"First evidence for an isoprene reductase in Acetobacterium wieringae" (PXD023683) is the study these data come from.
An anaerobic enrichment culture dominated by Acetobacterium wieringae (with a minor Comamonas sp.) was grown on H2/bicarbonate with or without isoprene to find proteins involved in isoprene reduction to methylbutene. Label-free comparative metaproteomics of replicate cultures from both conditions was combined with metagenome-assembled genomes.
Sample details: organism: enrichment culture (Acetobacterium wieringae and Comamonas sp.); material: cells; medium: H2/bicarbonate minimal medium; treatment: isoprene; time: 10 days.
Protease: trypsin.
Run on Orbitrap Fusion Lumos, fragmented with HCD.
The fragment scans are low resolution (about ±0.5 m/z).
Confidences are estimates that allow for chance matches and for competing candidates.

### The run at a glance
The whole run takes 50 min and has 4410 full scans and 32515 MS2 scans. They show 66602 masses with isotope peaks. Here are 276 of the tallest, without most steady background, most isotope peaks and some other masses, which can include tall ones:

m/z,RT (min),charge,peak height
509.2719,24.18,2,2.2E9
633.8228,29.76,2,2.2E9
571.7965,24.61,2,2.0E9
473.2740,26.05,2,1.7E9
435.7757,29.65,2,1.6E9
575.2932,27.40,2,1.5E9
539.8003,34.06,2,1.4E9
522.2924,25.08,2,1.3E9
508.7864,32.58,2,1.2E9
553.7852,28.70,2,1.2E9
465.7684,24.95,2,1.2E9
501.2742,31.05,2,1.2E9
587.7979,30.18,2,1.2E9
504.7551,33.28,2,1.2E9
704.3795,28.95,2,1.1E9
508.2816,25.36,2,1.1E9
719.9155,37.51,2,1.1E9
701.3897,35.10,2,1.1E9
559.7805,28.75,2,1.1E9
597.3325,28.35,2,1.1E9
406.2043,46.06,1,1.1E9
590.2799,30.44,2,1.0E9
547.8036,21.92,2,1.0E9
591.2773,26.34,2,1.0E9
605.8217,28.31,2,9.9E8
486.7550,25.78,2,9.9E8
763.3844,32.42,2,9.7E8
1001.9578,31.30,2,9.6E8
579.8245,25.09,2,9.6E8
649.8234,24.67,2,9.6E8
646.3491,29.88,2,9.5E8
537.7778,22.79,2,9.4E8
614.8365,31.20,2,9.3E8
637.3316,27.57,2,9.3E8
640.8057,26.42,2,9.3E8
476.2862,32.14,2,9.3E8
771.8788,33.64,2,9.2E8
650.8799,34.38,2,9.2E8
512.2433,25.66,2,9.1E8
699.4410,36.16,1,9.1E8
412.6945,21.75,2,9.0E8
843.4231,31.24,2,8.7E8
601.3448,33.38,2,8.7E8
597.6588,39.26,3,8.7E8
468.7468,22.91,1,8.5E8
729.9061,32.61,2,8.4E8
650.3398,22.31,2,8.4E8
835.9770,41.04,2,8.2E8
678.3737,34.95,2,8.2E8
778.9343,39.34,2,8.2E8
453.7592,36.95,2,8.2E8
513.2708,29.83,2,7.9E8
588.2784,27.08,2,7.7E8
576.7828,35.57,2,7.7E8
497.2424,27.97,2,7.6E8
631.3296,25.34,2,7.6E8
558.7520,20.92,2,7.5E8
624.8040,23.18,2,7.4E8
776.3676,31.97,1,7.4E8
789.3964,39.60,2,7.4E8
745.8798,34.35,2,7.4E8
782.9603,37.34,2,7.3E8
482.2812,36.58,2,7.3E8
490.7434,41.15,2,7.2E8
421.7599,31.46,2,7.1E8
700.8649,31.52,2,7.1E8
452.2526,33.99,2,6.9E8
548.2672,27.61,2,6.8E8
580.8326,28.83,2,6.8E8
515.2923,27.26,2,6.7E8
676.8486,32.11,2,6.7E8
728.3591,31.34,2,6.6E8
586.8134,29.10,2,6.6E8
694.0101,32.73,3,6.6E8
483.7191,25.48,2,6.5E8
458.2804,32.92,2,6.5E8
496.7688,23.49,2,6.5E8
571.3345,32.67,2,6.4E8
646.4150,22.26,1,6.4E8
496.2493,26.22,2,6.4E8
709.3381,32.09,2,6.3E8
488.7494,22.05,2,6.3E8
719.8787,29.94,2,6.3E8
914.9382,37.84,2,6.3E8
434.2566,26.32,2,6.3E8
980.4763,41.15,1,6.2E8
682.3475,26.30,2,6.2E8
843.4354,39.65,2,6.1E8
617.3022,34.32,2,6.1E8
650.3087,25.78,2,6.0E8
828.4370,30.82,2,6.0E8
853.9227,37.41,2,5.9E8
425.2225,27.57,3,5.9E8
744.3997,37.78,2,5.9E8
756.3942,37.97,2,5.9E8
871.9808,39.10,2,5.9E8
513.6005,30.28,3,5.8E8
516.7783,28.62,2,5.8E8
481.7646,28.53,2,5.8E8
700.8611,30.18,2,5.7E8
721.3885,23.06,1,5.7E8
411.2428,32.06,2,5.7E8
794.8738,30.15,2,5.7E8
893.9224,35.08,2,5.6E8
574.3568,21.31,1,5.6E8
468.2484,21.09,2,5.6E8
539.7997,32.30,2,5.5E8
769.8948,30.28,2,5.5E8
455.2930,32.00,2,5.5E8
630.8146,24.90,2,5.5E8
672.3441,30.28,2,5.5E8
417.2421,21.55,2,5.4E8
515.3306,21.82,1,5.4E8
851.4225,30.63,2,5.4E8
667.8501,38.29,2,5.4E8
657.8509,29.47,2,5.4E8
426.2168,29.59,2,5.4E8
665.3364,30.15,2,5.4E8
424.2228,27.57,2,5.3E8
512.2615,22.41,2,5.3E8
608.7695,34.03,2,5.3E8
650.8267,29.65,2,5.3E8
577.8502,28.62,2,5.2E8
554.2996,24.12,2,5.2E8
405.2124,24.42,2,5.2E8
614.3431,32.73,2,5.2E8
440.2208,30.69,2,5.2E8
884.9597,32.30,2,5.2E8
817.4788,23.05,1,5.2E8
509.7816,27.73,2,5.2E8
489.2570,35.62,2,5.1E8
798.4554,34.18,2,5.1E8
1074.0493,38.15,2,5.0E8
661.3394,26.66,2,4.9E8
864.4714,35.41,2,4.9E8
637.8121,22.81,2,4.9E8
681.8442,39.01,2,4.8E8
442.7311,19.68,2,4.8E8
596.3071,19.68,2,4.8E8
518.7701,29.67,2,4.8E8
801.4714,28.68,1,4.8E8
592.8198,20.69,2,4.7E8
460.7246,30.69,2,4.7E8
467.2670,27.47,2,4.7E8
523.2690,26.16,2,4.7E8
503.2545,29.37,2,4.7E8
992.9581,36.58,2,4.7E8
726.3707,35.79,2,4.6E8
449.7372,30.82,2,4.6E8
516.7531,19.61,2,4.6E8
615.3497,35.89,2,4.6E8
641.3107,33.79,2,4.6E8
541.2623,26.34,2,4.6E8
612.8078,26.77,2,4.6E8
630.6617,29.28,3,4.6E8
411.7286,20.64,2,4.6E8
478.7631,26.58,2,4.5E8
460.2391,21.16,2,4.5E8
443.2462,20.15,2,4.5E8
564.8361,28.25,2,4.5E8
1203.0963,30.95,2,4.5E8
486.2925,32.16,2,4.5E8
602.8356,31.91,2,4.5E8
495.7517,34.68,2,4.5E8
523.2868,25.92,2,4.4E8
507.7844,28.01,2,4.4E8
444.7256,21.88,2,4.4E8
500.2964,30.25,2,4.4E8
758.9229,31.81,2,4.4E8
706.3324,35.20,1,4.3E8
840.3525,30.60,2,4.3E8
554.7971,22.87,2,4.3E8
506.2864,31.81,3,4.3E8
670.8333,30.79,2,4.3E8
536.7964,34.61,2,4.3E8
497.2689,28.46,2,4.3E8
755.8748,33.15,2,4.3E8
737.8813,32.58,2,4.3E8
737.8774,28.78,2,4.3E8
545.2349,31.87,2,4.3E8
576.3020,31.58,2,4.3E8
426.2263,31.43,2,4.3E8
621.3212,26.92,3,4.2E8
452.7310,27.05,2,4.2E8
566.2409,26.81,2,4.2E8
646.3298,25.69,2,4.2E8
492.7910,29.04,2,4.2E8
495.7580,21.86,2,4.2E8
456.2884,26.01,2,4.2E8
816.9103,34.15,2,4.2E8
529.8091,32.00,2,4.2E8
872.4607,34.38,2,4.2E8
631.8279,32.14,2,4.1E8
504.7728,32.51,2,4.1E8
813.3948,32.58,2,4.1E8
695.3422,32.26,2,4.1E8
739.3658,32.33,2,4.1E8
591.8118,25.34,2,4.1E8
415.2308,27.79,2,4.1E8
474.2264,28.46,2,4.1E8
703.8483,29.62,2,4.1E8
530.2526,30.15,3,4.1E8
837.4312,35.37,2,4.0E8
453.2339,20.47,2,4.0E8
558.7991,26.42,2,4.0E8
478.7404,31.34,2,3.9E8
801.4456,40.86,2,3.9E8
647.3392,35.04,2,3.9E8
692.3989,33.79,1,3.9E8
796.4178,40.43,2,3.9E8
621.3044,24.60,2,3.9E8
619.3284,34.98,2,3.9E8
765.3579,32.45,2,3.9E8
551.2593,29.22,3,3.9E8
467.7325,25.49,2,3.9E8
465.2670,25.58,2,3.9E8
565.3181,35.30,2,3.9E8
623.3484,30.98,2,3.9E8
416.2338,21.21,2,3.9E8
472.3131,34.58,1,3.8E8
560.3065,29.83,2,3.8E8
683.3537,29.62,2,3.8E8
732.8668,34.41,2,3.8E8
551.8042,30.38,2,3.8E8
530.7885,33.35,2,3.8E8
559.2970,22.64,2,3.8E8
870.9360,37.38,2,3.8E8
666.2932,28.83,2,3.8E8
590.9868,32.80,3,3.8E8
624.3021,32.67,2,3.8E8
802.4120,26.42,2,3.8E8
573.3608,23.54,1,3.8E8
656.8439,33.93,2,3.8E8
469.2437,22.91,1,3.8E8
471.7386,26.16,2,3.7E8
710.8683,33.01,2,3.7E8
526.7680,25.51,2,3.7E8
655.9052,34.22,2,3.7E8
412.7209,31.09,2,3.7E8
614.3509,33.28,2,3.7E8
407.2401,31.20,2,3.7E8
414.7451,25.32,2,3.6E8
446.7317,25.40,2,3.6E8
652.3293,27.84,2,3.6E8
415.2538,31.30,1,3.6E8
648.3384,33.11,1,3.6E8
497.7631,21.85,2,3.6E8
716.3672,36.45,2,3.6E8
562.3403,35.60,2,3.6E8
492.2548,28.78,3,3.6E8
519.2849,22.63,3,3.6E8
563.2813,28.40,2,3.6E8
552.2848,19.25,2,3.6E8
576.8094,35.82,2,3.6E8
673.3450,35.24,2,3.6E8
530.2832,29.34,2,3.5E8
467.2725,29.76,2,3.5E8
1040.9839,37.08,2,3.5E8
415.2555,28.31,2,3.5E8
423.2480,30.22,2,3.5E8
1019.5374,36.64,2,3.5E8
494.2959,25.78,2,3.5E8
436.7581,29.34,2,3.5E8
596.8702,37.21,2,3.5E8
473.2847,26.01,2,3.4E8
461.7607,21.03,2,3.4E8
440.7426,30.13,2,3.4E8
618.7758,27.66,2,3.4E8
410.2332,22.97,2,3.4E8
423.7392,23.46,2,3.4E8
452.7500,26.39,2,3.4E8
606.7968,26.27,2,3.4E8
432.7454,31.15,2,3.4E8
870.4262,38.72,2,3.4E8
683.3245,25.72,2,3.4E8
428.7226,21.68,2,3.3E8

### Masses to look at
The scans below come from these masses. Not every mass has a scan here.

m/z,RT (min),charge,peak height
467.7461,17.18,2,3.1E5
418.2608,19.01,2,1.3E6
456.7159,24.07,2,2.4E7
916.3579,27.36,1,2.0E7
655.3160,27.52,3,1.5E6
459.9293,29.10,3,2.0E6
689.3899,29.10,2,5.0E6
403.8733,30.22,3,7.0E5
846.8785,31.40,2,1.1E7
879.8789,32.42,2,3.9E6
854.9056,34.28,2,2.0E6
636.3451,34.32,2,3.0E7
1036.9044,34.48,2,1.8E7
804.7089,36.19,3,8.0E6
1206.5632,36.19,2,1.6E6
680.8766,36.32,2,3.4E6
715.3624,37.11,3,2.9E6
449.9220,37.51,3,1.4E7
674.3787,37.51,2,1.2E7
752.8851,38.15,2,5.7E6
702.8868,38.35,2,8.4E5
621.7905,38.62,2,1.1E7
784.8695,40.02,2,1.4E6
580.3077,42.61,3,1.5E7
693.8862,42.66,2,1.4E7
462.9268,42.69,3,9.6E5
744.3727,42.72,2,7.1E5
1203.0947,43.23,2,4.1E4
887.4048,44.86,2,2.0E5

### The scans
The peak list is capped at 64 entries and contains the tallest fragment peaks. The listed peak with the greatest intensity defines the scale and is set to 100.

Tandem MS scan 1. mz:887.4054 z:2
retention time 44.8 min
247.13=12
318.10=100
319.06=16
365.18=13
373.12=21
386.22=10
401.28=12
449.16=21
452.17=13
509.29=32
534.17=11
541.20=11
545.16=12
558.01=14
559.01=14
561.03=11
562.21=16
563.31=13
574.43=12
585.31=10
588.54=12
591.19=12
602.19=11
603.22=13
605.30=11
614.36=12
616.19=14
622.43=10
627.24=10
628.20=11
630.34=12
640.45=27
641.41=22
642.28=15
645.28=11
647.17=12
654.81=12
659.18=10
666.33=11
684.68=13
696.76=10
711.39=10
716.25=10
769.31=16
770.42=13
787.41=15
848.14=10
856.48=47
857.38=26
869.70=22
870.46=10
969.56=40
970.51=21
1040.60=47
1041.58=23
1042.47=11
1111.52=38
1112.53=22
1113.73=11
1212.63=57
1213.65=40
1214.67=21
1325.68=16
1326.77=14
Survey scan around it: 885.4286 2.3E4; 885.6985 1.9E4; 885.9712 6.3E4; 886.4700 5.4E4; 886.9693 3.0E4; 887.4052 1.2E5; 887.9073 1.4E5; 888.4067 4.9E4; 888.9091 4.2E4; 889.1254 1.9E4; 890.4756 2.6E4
Peak labels:
365.18	y3
452.17	y4
509.29	y5
640.45	y6
769.31	y7
856.48	y8
969.56	y9
1040.60	y10
1111.52	y11
1212.63	y12
1325.68	y13
318.10	b3
449.16	b4
562.21	b5
645.28	b6-H2O
716.25	b7-H2O
787.41	b8-H2O
534.17	a5
857.38	y8 M+1
970.51	y9 M+1
1041.58	y10 M+1
1112.53	y11 M+1
1213.65	y12 M+1
1326.77	y13 M+1
Rank 1: SDDMLTAALSEMGSAFK
Assignment confidence: 0.99

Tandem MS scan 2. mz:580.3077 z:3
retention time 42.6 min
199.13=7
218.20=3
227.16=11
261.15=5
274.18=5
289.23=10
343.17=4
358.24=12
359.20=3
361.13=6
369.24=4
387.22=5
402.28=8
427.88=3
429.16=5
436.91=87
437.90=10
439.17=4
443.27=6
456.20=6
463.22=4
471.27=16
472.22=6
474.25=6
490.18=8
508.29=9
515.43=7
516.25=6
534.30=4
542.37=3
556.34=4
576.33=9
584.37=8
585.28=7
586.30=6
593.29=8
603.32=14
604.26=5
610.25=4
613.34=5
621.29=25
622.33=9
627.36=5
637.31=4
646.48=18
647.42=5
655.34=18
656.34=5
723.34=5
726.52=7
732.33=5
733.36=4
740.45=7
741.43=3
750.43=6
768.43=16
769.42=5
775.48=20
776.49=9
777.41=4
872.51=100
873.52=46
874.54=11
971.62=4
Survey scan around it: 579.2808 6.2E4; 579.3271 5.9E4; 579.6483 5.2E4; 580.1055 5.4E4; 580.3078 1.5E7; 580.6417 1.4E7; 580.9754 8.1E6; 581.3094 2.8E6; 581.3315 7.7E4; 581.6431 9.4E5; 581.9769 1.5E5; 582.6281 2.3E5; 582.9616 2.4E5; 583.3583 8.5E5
Peak labels:
218.20	y2
289.23	y3
402.28	y4
515.43	y5
646.48	y6
775.48	y7
872.51	y8
436.91	y8++
971.62	y9
508.29	b5
621.29	b6
768.43	b7
490.18	b5-H2O
603.32	b6-H2O
750.43	b7-H2O
604.26	b6-H2O M+1
622.33	b6 M+1
647.42	y6 M+1
769.42	b7 M+1
776.49	y7 M+1
873.52	y8 M+1
Rank 1: FSSGEIFVPEMLIAAK
Assignment confidence: 0.99

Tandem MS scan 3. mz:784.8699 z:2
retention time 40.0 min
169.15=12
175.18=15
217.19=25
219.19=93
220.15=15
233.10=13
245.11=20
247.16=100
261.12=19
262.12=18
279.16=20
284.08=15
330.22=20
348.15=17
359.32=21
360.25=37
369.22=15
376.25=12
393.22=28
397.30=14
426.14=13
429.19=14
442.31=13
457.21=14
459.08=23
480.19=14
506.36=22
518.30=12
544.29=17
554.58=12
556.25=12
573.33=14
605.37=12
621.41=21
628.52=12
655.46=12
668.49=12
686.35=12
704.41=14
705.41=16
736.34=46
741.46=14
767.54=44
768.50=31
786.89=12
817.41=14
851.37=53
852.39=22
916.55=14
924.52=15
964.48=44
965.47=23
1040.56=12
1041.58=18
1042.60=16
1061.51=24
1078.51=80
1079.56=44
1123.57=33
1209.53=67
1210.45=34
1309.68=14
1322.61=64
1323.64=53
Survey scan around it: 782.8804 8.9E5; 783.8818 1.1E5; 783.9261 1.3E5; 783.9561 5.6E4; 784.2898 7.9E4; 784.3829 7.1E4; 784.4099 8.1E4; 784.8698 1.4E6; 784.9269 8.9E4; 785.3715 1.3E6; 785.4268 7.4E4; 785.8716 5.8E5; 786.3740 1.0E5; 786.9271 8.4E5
Peak labels:
262.12	y2
393.22	y3
506.36	y4
621.41	y5
736.34	y6
851.37	y7
426.14	y7++
964.48	y8
1078.51	y9
1209.53	y10
1322.61	y11
247.16	b2
360.25	b3
605.37	b5
245.11	y2-NH3
376.25	y3-NH3
1061.51	y9-NH3
219.19	a2
852.39	y7 M+1
965.47	y8 M+1
1079.56	y9 M+1
1210.45	y10 M+1
1323.64	y11 M+1
Rank 1: FVLMNLDDDIMDK
Assignment confidence: 0.99

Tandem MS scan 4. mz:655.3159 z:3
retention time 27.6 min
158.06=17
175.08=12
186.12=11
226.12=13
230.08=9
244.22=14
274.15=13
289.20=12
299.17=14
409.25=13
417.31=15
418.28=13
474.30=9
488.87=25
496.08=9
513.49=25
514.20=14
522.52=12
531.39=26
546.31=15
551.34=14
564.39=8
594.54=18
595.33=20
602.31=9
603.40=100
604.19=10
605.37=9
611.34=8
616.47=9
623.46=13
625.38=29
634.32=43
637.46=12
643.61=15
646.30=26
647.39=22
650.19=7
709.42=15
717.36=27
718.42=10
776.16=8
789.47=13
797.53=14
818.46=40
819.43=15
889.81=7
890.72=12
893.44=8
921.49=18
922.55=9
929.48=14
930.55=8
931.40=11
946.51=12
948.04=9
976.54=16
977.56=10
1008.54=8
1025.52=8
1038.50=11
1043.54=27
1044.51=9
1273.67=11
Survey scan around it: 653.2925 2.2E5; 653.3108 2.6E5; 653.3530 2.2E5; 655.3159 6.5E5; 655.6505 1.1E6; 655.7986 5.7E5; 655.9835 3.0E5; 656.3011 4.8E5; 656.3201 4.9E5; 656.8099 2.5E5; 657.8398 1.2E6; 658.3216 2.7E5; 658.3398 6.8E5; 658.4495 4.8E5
Peak labels:
175.08	y1
289.20	y2
418.28	y3
531.39	y4
646.30	y5
717.36	y6
818.46	y7
946.51	y8
1043.54	y9
522.52	y9++
603.40	y10++
776.16	y13++
889.81	y15++
186.12	b2
299.17	b3
921.49	b8
929.48	y8-NH3
1025.52	y9-H2O
611.34	b6-H2O
893.44	a8
158.06	a2 or y1-NH3
718.42	y6 M+1
819.43	y7 M+1
922.55	b8 M+1
930.55	y8-NH3 M+1
1044.51	y9 M+1
Rank 1: NAIDKSEYPQTADLENR
Assignment confidence: 0.99

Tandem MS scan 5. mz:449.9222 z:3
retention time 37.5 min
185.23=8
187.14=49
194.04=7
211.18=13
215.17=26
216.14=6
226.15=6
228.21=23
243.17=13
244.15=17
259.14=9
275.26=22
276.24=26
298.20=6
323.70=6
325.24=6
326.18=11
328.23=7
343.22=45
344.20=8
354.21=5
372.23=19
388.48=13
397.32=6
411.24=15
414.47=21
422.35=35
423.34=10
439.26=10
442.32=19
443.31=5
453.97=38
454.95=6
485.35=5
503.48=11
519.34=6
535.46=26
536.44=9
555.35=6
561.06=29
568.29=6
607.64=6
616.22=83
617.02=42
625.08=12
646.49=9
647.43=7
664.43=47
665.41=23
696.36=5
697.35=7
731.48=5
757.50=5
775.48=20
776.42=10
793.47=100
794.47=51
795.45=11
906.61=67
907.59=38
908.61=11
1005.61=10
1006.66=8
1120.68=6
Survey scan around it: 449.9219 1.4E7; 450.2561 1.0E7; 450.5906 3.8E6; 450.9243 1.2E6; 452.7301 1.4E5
Peak labels:
275.26	y2
422.35	y3
535.46	y4
664.43	y5
793.47	y6
397.32	y6++
906.61	y7
453.97	y7++
1005.61	y8
503.48	y8++
1120.68	y9
561.06	y9++
625.08	y10++
228.21	b2
343.22	b3
442.32	b4
555.35	b5
646.49	y5-H2O
775.48	y6-H2O
388.48	y6-H2O++
211.18	b2-NH3
325.24	b3-H2O
326.18	b3-NH3
423.34	y3 M+1
443.31	b4 M+1
536.44	y4 M+1
665.41	y5 M+1
776.42	y6-H2O M+1
794.47	y6 M+1
907.59	y7 M+1
1006.66	y8 M+1
Rank 1: VQDVIEELFKK
Assignment confidence: 0.99

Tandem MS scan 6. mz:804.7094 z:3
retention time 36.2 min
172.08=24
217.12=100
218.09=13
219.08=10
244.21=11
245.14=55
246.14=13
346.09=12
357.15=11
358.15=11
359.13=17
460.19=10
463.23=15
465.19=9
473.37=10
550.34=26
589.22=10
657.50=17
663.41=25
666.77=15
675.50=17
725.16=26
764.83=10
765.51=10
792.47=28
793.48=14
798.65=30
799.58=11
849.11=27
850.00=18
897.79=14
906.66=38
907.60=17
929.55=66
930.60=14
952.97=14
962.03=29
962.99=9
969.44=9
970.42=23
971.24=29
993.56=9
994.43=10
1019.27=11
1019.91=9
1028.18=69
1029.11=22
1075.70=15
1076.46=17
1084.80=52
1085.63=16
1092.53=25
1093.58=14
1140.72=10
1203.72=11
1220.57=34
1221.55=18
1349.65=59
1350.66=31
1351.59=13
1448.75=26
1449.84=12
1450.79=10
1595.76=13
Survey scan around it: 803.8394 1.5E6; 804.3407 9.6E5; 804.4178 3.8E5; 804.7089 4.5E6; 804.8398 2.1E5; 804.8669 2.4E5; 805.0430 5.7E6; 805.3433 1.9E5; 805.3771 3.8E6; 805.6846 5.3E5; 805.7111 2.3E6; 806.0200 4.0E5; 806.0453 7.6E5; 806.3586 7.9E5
Peak labels:
463.23	y4
550.34	y5
663.41	y6
792.47	y7
929.55	y8
1092.53	y9
1220.57	y10
1349.65	y11
675.50	y11++
1448.75	y12
725.16	y12++
1595.76	y13
798.65	y13++
849.11	y14++
906.66	y15++
970.42	y16++
1028.18	y17++
1084.80	y18++
245.14	b2
473.37	b4
1019.27	b17++
1075.70	y18-H2O++
217.12	a2
358.15	b3 or y3-H2O
793.48	y7 M+1
930.60	y8 M+1
1093.58	y9 M+1
1221.55	y10 M+1
1350.66	y11 M+1
1449.84	y12 M+1
Rank 1: MIIDQDTFVEQYHELSSSNR
Assignment confidence: 0.99

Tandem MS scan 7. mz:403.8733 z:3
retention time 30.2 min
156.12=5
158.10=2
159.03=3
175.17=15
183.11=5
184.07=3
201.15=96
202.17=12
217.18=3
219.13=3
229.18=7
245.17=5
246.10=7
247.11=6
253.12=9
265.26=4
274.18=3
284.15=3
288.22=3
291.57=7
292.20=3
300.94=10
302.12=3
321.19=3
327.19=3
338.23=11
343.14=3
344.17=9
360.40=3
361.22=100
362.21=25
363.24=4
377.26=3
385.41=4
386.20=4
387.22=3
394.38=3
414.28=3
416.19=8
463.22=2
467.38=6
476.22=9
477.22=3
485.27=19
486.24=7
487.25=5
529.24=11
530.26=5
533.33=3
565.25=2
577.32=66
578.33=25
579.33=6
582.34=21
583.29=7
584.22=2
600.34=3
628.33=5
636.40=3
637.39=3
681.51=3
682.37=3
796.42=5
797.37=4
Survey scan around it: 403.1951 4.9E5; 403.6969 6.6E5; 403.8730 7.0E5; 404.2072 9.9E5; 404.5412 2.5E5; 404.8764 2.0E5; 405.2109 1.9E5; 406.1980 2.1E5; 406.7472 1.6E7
Peak labels:
175.17	y1
338.23	y2
485.27	y3
582.34	y4
796.42	y6
414.28	b3
529.24	b4
628.33	b5
158.10	y1-NH3
321.19	y2-NH3
386.20	a3
486.24	y3 M+1
530.26	b4 M+1
583.29	y4 M+1
Rank 1: IYHDVPFYR
Assignment confidence: 0.90

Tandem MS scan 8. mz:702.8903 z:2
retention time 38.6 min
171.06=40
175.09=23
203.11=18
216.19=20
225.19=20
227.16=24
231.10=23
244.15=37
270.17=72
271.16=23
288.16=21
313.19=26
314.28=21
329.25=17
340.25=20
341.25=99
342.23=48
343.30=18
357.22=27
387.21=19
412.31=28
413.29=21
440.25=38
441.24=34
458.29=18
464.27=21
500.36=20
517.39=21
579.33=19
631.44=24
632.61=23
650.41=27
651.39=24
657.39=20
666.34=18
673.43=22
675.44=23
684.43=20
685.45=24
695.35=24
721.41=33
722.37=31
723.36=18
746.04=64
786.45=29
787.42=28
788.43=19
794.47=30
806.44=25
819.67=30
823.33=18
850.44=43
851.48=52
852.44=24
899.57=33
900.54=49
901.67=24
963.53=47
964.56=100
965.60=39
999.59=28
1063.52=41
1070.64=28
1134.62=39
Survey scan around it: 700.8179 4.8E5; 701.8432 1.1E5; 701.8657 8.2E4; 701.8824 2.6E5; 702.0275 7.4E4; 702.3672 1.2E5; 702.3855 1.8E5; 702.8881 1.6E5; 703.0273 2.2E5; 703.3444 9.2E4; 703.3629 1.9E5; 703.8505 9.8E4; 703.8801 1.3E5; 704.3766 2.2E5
Peak labels:
464.27	y4
579.33	y5
650.41	y6
721.41	y7
850.44	y8
963.53	y9
673.43	y13++
171.06	b2
270.17	b3
341.25	b4
440.25	b5
806.44	b9-H2O
313.19	a4
412.31	a5
Rank 1: GLVAVIEAADAM[Oxidation]VK with an M+2 precursor
Assignment confidence: 0.99

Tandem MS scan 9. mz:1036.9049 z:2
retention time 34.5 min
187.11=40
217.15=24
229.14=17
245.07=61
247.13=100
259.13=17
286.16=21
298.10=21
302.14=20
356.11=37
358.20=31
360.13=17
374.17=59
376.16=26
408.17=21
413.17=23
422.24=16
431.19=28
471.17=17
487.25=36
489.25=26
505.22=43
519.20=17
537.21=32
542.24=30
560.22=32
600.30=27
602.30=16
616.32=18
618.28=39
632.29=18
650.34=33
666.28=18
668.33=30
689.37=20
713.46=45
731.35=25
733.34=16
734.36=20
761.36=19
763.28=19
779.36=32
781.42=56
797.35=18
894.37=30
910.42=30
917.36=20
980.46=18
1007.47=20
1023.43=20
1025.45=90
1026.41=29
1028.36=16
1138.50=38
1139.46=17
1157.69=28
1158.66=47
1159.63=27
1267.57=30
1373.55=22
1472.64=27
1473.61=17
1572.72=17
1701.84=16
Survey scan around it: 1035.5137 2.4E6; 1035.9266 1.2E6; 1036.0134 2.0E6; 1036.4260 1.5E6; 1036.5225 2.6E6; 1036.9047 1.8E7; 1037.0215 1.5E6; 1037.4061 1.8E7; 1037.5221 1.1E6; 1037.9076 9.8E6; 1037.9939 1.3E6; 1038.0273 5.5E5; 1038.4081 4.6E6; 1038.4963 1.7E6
Peak labels:
247.13	y2
376.16	y3
245.07	b2
360.13	b3
489.25	b4
618.28	b5
781.42	b6
910.42	b7
1025.45	b8
1138.50	b9
1267.57	b10
229.14	y2-H2O
358.20	y3-H2O
917.36	y8-H2O
471.17	b4-H2O
600.30	b5-H2O
763.28	b6-H2O
1007.47	b8-H2O
217.15	a2
1026.41	b8 M+1
1139.46	b9 M+1
Rank 1: IMDEEYEDLEEDEGEVE
Assignment confidence: 0.99

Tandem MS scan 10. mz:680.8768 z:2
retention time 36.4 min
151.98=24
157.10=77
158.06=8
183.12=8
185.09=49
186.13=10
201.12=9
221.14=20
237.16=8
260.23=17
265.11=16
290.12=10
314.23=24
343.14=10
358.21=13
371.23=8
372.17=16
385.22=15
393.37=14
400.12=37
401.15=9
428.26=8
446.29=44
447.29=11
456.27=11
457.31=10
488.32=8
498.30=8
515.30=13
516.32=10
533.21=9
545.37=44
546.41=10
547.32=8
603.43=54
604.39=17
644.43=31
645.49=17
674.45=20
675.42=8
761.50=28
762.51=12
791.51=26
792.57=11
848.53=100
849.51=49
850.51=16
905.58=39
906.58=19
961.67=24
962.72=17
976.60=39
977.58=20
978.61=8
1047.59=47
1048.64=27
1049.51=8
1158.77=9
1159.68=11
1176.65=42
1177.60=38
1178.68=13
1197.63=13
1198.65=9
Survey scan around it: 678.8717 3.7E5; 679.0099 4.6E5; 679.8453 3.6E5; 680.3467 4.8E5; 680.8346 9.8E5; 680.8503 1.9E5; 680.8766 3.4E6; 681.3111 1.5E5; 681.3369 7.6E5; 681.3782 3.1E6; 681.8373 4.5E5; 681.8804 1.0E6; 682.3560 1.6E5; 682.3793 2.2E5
Peak labels:
260.23	y2
446.29	y4
545.37	y5
644.43	y6
791.51	y7
905.58	y8
976.60	y9
1047.59	y10
1176.65	y11
185.09	b2
314.23	b3
385.22	b4
456.27	b5
371.23	y3-H2O
1197.63	b12-NH3
157.10	a2
428.26	a5 or y4-H2O
447.29	y4 M+1
546.41	y5 M+1
645.49	y6 M+1
792.57	y7 M+1
906.58	y8 M+1
977.58	y9 M+1
1048.64	y10 M+1
1177.60	y11 M+1
1198.65	b12-NH3 M+1
Rank 1: AIEAANFVVGEIK
Assignment confidence: 0.99

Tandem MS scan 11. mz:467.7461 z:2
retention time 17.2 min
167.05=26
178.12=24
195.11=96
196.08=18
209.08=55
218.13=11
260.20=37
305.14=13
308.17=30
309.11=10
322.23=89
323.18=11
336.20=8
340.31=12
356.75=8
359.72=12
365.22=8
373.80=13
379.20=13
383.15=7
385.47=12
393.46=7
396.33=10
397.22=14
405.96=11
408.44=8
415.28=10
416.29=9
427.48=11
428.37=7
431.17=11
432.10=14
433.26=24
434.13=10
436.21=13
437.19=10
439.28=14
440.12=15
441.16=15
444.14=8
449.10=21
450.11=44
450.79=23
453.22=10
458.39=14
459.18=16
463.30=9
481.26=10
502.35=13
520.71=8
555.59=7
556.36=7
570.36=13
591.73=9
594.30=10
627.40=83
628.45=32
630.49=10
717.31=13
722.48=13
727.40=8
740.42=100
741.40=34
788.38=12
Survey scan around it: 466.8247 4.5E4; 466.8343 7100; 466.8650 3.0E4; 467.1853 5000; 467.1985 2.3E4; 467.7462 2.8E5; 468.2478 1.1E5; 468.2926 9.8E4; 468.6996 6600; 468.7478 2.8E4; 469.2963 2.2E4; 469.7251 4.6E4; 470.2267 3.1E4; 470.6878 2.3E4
Peak labels:
218.13	y2
305.14	y3
433.26	y4
570.36	y5
627.40	y6
740.42	y7
439.28	y8++
195.11	b2
308.17	b3
365.22	b4
502.35	b5
717.31	b7
788.38	b8
415.28	y4-H2O
167.05	a2
628.45	y6 M+1
741.40	y7 M+1
Rank 1: GHIGHQSAK
Assignment confidence: 0.99

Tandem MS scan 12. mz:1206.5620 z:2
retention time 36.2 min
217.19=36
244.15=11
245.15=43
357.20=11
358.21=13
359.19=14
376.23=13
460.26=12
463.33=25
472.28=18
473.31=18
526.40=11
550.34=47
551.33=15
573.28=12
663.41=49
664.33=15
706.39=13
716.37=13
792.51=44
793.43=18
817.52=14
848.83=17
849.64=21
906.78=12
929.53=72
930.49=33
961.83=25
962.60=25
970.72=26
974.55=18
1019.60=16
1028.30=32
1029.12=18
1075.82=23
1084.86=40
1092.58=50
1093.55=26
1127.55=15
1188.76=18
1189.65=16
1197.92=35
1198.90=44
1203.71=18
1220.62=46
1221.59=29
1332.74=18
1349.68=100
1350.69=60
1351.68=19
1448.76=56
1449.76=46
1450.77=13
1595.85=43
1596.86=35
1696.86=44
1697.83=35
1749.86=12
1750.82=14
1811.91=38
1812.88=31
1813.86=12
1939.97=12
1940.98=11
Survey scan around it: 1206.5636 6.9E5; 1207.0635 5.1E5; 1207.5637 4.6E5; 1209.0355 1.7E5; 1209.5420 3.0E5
Same neutral mass as scan 6, in a different charge state and at about the same time. Recurring here: scan 6's y11, y12, y13, y14++, y15++, y16++, y17++ and y18++.
Peak labels:
376.23	y3
463.33	y4
550.34	y5
663.41	y6
792.51	y7
929.53	y8
1092.58	y9
1220.62	y10
1349.68	y11
1448.76	y12
1595.85	y13
1696.86	y14
848.83	y14++
1811.91	y15
906.78	y15++
1939.97	y16
970.72	y16++
1028.30	y17++
1084.86	y18++
245.15	b2
473.31	b4
716.37	b6
817.52	b7
1749.86	b14
359.19	y3-NH3
1203.71	y10-NH3
1332.74	y11-NH3
217.19	a2
573.28	a5
358.21	b3 or y3-H2O
1197.92	precursor-H2O++
551.33	y5 M+1
664.33	y6 M+1
793.43	y7 M+1
930.49	y8 M+1
1093.55	y9 M+1
1221.59	y10 M+1
1350.69	y11 M+1
1449.76	y12 M+1
1596.86	y13 M+1
1697.83	y14 M+1
1750.82	b14 M+1
1812.88	y15 M+1
1940.98	y16 M+1
Rank 1: MIIDQDTFVEQYHELSSSNR
Assignment confidence: 0.99

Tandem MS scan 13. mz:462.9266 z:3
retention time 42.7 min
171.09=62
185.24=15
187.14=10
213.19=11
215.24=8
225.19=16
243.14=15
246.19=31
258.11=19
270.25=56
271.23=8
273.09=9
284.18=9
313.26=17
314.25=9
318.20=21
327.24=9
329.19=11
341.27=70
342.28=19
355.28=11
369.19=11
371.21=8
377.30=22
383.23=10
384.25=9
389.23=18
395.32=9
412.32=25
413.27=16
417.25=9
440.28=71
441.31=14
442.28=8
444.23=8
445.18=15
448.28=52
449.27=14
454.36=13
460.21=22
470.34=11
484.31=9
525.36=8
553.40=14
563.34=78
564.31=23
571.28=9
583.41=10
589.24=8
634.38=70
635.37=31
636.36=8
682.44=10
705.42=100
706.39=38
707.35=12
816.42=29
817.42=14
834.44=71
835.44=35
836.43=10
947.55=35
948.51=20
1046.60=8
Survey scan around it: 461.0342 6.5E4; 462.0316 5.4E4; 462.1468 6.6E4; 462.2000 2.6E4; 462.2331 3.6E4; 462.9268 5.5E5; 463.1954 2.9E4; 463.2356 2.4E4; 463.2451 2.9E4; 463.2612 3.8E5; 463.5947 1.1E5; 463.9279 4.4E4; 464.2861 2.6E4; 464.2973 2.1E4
Peak labels:
246.19	y2
377.30	y3
448.28	y4
563.34	y5
634.38	y6
705.42	y7
834.44	y8
947.55	y9
1046.60	y10
171.09	b2
270.25	b3
341.27	b4
440.28	b5
553.40	b6
682.44	b7
470.34	b10++
571.28	b12++
313.26	a4
412.32	a5
441.31	b5 M+1
449.27	y4 M+1
564.31	y5 M+1
635.37	y6 M+1
706.39	y7 M+1
835.44	y8 M+1
948.51	y9 M+1
Rank 1: GLVAVIEAADAMVK
Assignment confidence: 0.99

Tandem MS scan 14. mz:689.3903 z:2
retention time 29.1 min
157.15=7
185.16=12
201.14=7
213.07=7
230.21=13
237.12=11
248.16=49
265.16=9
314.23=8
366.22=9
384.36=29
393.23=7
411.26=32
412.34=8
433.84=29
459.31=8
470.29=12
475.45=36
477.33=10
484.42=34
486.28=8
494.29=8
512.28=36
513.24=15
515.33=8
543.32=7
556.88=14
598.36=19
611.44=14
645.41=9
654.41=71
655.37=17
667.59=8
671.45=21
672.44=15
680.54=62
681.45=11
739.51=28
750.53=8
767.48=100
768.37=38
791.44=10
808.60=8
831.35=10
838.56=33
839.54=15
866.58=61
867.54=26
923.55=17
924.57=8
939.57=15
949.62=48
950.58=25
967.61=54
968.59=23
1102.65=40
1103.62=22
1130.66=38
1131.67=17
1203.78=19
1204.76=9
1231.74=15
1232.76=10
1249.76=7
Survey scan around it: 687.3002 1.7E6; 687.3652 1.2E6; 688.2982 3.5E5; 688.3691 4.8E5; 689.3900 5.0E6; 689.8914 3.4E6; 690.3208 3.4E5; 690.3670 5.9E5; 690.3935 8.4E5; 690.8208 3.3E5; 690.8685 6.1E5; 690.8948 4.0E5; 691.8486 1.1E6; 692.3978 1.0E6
Peak labels:
248.16	y2
411.26	y3
512.28	y4
611.44	y5
486.28	b4
654.41	b6
767.48	b7
384.36	b7++
866.58	b8
433.84	b8++
967.61	b9
484.42	b9++
1130.66	b10
1231.74	b11
230.21	y2-H2O
393.23	y3-H2O
494.29	y4-H2O
750.53	b7-NH3
949.62	b9-H2O
739.51	a7
939.57	a9
1203.78	y11-H2O or a11
680.54	precursor-H2O++
412.34	y3 M+1
513.24	y4 M+1
655.37	b6 M+1
768.37	b7 M+1
867.54	b8 M+1
968.59	b9 M+1
1131.67	b10 M+1
1232.76	b11 M+1
Rank 1: REISPAIVTYTK
Assignment confidence: 0.99

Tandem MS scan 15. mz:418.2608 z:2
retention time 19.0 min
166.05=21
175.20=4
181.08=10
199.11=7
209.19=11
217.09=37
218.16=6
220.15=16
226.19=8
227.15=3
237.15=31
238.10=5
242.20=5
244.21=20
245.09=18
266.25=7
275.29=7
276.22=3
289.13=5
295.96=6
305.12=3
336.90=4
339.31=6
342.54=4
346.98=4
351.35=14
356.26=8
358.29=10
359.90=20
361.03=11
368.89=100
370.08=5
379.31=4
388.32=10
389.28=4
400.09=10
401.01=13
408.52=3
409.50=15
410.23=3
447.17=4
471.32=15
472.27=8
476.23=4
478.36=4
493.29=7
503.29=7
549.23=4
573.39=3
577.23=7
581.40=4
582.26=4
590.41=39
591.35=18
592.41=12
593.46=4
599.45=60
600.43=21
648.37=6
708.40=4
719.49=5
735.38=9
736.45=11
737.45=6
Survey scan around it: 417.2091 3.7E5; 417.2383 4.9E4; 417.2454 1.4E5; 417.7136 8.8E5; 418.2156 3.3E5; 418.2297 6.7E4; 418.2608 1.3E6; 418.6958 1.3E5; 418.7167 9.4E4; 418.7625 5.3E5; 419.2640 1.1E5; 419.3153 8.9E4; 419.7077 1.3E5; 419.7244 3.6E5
Peak labels:
244.21	y2
358.29	y3
471.32	y4
599.45	y5
736.45	y6
368.89	y6++
237.15	b2
478.36	b4
592.41	b5
226.19	y2-H2O
581.40	y5-H2O
719.49	y6-NH3
220.15	b2-NH3
209.19	a2
409.50	precursor-H2O++
593.46	b5 M+1
600.43	y5 M+1
737.45	y6 M+1
Rank 1: VHKLNPK
Assignment confidence: 0.99

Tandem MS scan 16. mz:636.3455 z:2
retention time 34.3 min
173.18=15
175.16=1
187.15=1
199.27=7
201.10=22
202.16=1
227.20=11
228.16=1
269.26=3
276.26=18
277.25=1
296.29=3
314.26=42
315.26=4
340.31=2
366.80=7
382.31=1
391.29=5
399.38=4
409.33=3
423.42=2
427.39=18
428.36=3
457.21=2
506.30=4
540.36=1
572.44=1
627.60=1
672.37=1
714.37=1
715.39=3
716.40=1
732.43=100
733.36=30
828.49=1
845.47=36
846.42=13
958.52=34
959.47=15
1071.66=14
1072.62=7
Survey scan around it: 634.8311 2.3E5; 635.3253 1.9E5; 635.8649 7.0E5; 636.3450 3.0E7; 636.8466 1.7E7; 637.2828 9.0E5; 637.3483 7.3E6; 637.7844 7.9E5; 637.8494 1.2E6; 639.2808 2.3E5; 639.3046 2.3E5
Peak labels:
175.16	y1
276.26	y2
391.29	y3
506.30	y4
732.43	y6
366.80	y6++
845.47	y7
423.42	y7++
958.52	y8
1071.66	y9
201.10	b2
314.26	b3
427.39	b4
714.37	y6-H2O
715.39	y6-NH3
296.29	b3-H2O
409.33	b4-H2O
173.18	a2
399.38	a4
428.36	b4 M+1
716.40	y6-NH3 M+1
733.36	y6 M+1
846.42	y7 M+1
959.47	y8 M+1
1072.62	y9 M+1
Rank 1: SIIIIPEDDTR
Assignment confidence: 0.99

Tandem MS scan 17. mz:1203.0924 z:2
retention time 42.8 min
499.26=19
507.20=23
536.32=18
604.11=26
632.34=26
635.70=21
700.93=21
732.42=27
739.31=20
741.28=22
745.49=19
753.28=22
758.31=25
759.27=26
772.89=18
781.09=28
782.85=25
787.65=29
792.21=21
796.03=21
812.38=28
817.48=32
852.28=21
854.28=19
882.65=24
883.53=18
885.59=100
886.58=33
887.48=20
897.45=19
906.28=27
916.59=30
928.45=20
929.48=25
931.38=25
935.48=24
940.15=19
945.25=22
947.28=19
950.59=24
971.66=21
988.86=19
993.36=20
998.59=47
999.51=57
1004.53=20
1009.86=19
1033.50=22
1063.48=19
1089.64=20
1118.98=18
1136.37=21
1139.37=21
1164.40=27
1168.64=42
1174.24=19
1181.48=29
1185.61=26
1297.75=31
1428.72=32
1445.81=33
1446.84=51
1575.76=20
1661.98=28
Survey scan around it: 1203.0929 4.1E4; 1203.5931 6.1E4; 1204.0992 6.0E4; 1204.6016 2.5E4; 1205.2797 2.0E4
Peak labels:
885.59	y8
998.59	y9
1168.64	y11
1297.75	y12
1428.72	y13
1575.76	y14
945.25	y17++
499.26	b6-H2O
812.38	b9-H2O
886.58	y8 M+1
Rank 1: LMSGAGPESFMEGILPINDAVEK
Assignment confidence: 0.80

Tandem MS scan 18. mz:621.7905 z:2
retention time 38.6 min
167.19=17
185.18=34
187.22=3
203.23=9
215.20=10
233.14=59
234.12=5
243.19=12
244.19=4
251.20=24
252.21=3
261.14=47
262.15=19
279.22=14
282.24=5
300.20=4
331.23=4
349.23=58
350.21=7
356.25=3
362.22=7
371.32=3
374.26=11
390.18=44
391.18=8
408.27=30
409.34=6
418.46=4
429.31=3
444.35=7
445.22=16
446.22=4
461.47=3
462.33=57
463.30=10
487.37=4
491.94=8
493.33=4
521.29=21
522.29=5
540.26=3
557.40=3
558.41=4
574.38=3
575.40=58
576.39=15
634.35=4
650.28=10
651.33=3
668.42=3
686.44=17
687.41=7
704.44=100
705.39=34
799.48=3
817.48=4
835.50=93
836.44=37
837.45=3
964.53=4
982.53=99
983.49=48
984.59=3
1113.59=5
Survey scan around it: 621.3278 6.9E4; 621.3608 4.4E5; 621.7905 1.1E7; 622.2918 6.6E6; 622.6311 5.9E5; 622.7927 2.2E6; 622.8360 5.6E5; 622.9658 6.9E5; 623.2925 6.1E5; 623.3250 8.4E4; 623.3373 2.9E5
Peak labels:
262.15	y2
349.23	y3
462.33	y4
575.40	y5
704.44	y6
835.50	y7
418.46	y7++
982.53	y8
491.94	y8++
1113.59	y9
261.14	b2
408.27	b3
668.42	b5
331.23	y3-H2O
444.35	y4-H2O
445.22	y4-NH3
558.41	y5-NH3
279.22	y5-H2O++
686.44	y6-H2O
817.48	y7-H2O
964.53	y8-H2O
243.19	b2-H2O
390.18	b3-H2O
521.29	b4-H2O
650.28	b5-H2O
233.14	a2
350.21	y3 M+1
391.18	b3-H2O M+1
409.34	b3 M+1
446.22	y4-NH3 M+1
463.30	y4 M+1
522.29	b4-H2O M+1
576.39	y5 M+1
651.33	b5-H2O M+1
705.39	y6 M+1
836.44	y7 M+1
983.49	y8 M+1
Rank 1: EMFMEILSDK
Assignment confidence: 0.99

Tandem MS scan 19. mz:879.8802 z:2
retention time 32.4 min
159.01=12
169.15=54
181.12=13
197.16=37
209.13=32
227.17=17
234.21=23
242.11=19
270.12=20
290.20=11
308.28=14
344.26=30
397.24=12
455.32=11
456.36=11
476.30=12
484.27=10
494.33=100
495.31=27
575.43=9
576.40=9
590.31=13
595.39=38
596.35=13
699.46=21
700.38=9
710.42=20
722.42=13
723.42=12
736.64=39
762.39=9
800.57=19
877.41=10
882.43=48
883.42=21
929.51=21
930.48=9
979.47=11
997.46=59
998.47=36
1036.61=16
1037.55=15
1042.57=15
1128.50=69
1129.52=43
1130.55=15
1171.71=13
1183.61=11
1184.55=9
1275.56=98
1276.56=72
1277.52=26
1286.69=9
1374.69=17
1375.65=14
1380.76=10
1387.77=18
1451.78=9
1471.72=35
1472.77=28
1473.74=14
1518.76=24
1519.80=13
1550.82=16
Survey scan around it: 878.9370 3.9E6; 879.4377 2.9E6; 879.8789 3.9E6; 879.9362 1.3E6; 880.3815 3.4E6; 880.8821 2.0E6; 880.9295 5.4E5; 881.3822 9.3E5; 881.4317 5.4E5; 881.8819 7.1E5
Peak labels:
234.21	y2
397.24	y3
494.33	y4
595.39	y5
710.42	y6
882.43	y8
997.46	y9
1128.50	y10
1275.56	y11
1374.69	y12
1471.72	y13
736.64	y13++
159.01	b2
484.27	b5
762.39	b7
877.41	b8
476.30	y4-H2O
979.47	y9-H2O
270.12	b3-H2O
456.36	a5
495.31	y4 M+1
596.35	y5 M+1
883.42	y8 M+1
998.47	y9 M+1
1129.52	y10 M+1
1276.56	y11 M+1
1375.65	y12 M+1
1472.77	y13 M+1
Rank 1: GTEPVFMDGDDTPYSK
Assignment confidence: 0.99

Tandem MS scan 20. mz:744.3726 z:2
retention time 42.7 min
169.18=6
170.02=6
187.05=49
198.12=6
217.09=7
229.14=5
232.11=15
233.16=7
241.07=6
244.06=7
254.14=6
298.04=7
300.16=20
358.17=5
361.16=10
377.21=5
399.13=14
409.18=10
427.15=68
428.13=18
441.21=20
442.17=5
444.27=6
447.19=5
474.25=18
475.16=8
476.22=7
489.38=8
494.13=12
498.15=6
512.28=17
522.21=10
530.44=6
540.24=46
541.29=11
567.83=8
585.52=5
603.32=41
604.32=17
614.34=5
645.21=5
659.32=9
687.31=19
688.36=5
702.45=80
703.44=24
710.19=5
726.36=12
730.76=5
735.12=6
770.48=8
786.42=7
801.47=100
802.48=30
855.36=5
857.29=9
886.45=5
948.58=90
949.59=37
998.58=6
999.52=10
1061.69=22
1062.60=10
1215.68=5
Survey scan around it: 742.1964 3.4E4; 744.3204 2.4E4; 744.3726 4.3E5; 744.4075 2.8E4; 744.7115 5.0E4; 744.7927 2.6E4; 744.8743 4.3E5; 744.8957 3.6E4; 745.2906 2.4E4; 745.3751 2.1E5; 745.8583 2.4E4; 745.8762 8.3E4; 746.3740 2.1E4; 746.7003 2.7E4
Peak labels:
232.11	y2
361.16	y3
474.25	y4
603.32	y5
702.45	y6
801.47	y7
948.58	y8
1061.69	y9
241.07	b2
298.04	b3
427.15	b4
540.24	b5
687.31	b6
786.42	b7
409.18	b4-H2O
522.21	b5-H2O
399.13	a4
512.28	a5
659.32	a6
428.13	b4 M+1
541.29	b5 M+1
604.32	y5 M+1
688.36	b6 M+1
703.44	y6 M+1
802.48	y7 M+1
949.59	y8 M+1
1062.60	y9 M+1
Rank 1: [Gln->pyro-Glu]-QEGELFVVELEGR
Assignment confidence: 0.99

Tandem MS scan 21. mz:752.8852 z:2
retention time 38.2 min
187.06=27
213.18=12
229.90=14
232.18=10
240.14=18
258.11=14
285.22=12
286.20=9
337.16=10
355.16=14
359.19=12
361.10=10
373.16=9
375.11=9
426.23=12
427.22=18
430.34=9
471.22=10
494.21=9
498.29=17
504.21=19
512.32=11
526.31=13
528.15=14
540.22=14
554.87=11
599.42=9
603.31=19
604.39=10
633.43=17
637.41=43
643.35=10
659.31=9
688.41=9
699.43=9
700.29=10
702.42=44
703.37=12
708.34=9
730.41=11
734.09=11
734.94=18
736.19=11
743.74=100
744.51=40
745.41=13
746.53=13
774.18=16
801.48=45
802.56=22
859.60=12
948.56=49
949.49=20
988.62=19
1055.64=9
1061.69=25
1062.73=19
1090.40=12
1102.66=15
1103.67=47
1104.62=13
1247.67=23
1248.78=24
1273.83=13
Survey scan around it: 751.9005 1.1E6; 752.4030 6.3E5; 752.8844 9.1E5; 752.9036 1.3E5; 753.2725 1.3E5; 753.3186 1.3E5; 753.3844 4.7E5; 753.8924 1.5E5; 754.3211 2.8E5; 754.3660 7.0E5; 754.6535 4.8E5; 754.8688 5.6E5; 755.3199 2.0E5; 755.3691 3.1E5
Compared with scan 20, the neutral mass is about 17.03 Da heavier. Recurring here: scan 20's y2, y3, y5, y6, y7, y8 and y9. Shifted by that mass: scan 20's b2 to 258.11.
Peak labels:
232.18	y2
361.10	y3
603.31	y5
702.42	y6
801.48	y7
948.56	y8
1061.69	y9
1247.67	y11
258.11	b2
240.14	b2-H2O
426.23	b4-H2O
427.22	b4-NH3
540.22	b5-NH3
743.74	precursor-H2O++
604.39	y5 M+1
703.37	y6 M+1
802.56	y7 M+1
949.49	y8 M+1
1062.73	y9 M+1
Rank 1: QEGELFVVELEGR
Assignment confidence: 0.99

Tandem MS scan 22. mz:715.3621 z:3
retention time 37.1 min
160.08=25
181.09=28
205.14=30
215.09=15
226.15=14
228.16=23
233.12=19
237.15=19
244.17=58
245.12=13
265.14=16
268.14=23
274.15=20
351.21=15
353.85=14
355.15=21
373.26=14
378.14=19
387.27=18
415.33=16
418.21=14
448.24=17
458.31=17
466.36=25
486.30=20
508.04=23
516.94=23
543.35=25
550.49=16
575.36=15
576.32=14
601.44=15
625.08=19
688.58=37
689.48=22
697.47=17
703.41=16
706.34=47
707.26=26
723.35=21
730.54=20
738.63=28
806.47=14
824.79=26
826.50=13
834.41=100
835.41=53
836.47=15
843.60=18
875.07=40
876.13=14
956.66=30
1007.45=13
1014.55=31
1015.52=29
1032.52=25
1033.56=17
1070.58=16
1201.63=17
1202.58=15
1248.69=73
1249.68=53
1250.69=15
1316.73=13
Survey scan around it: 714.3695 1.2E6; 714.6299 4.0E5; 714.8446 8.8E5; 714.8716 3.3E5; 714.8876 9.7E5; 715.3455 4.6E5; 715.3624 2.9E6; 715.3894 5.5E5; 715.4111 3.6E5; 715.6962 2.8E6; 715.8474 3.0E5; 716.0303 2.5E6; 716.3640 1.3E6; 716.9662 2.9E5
Peak labels:
244.17	y2
543.35	y5
1248.69	y11
625.08	y11++
688.58	y12++
738.63	y13++
824.79	y15++
875.07	y16++
956.66	y17++
1007.45	y18++
233.12	b2
226.15	y2-H2O
215.09	b2-H2O
378.14	b3-H2O
1032.52	b10-H2O
516.94	b10-H2O++
205.14	a2
1033.56	b10-H2O M+1
1249.68	y11 M+1
Rank 1: MTYTGDVKPGQFFEVSLPK
Assignment confidence: 0.99

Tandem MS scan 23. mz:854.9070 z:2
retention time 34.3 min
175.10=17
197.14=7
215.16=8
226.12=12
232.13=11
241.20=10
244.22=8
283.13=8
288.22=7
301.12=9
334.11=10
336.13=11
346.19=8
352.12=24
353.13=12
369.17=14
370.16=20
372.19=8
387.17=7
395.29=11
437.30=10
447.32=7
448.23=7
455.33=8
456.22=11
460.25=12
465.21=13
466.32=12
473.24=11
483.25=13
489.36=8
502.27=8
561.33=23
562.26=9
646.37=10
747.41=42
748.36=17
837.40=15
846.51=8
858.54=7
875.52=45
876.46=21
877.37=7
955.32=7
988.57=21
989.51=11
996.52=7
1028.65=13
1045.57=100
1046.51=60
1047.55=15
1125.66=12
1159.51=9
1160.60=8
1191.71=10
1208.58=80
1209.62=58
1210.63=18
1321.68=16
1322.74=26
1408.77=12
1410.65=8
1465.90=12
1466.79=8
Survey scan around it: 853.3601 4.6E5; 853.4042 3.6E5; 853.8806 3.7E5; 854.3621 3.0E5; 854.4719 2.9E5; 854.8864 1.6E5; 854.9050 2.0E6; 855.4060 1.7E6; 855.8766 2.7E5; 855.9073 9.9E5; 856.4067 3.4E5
Peak labels:
175.10	y1
232.13	y2
346.19	y3
460.25	y4
561.33	y5
747.41	y6
875.52	y7
988.57	y8
1045.57	y9
1208.58	y10
1321.68	y11
1408.77	y12
1465.90	y13
244.22	b2
301.12	b3
215.16	y2-NH3
858.54	y7-NH3
226.12	b2-H2O
283.13	b3-H2O
370.16	b4-H2O
483.25	b5-H2O
646.37	b6-H2O
473.24	a5
562.26	y5 M+1
748.36	y6 M+1
876.46	y7 M+1
989.51	y8 M+1
1046.51	y9 M+1
1209.62	y10 M+1
1466.79	y13 M+1
Rank 1: ENGSLYGLQWTNNGR
Assignment confidence: 0.99

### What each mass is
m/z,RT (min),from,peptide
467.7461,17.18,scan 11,GHIGHQSAK
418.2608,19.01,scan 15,VHKLNPK
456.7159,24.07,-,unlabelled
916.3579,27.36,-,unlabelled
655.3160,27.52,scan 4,NAIDKSEYPQTADLENR
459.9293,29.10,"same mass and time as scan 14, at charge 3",REISPAIVTYTK
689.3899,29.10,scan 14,REISPAIVTYTK
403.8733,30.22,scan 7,IYHDVPFYR
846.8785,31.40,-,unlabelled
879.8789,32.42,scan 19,GTEPVFMDGDDTPYSK
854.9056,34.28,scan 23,ENGSLYGLQWTNNGR
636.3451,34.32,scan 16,SIIIIPEDDTR
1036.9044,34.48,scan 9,IMDEEYEDLEEDEGEVE
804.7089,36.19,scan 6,MIIDQDTFVEQYHELSSSNR
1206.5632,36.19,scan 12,MIIDQDTFVEQYHELSSSNR
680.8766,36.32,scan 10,AIEAANFVVGEIK
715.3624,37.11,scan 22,MTYTGDVKPGQFFEVSLPK
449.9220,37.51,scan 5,VQDVIEELFKK
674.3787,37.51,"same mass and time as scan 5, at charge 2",VQDVIEELFKK
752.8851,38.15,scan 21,QEGELFVVELEGR
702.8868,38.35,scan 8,GLVAVIEAADAM[Oxidation]VK with an M+2 precursor
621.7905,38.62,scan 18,EMFMEILSDK
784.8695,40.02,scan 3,FVLMNLDDDIMDK
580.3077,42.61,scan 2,FSSGEIFVPEMLIAAK
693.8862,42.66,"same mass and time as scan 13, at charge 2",GLVAVIEAADAMVK
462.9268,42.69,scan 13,GLVAVIEAADAMVK
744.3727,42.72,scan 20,[Gln->pyro-Glu]-QEGELFVVELEGR
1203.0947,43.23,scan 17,LMSGAGPESFMEGILPINDAVEK (uncertain)
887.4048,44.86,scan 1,SDDMLTAALSEMGSAFK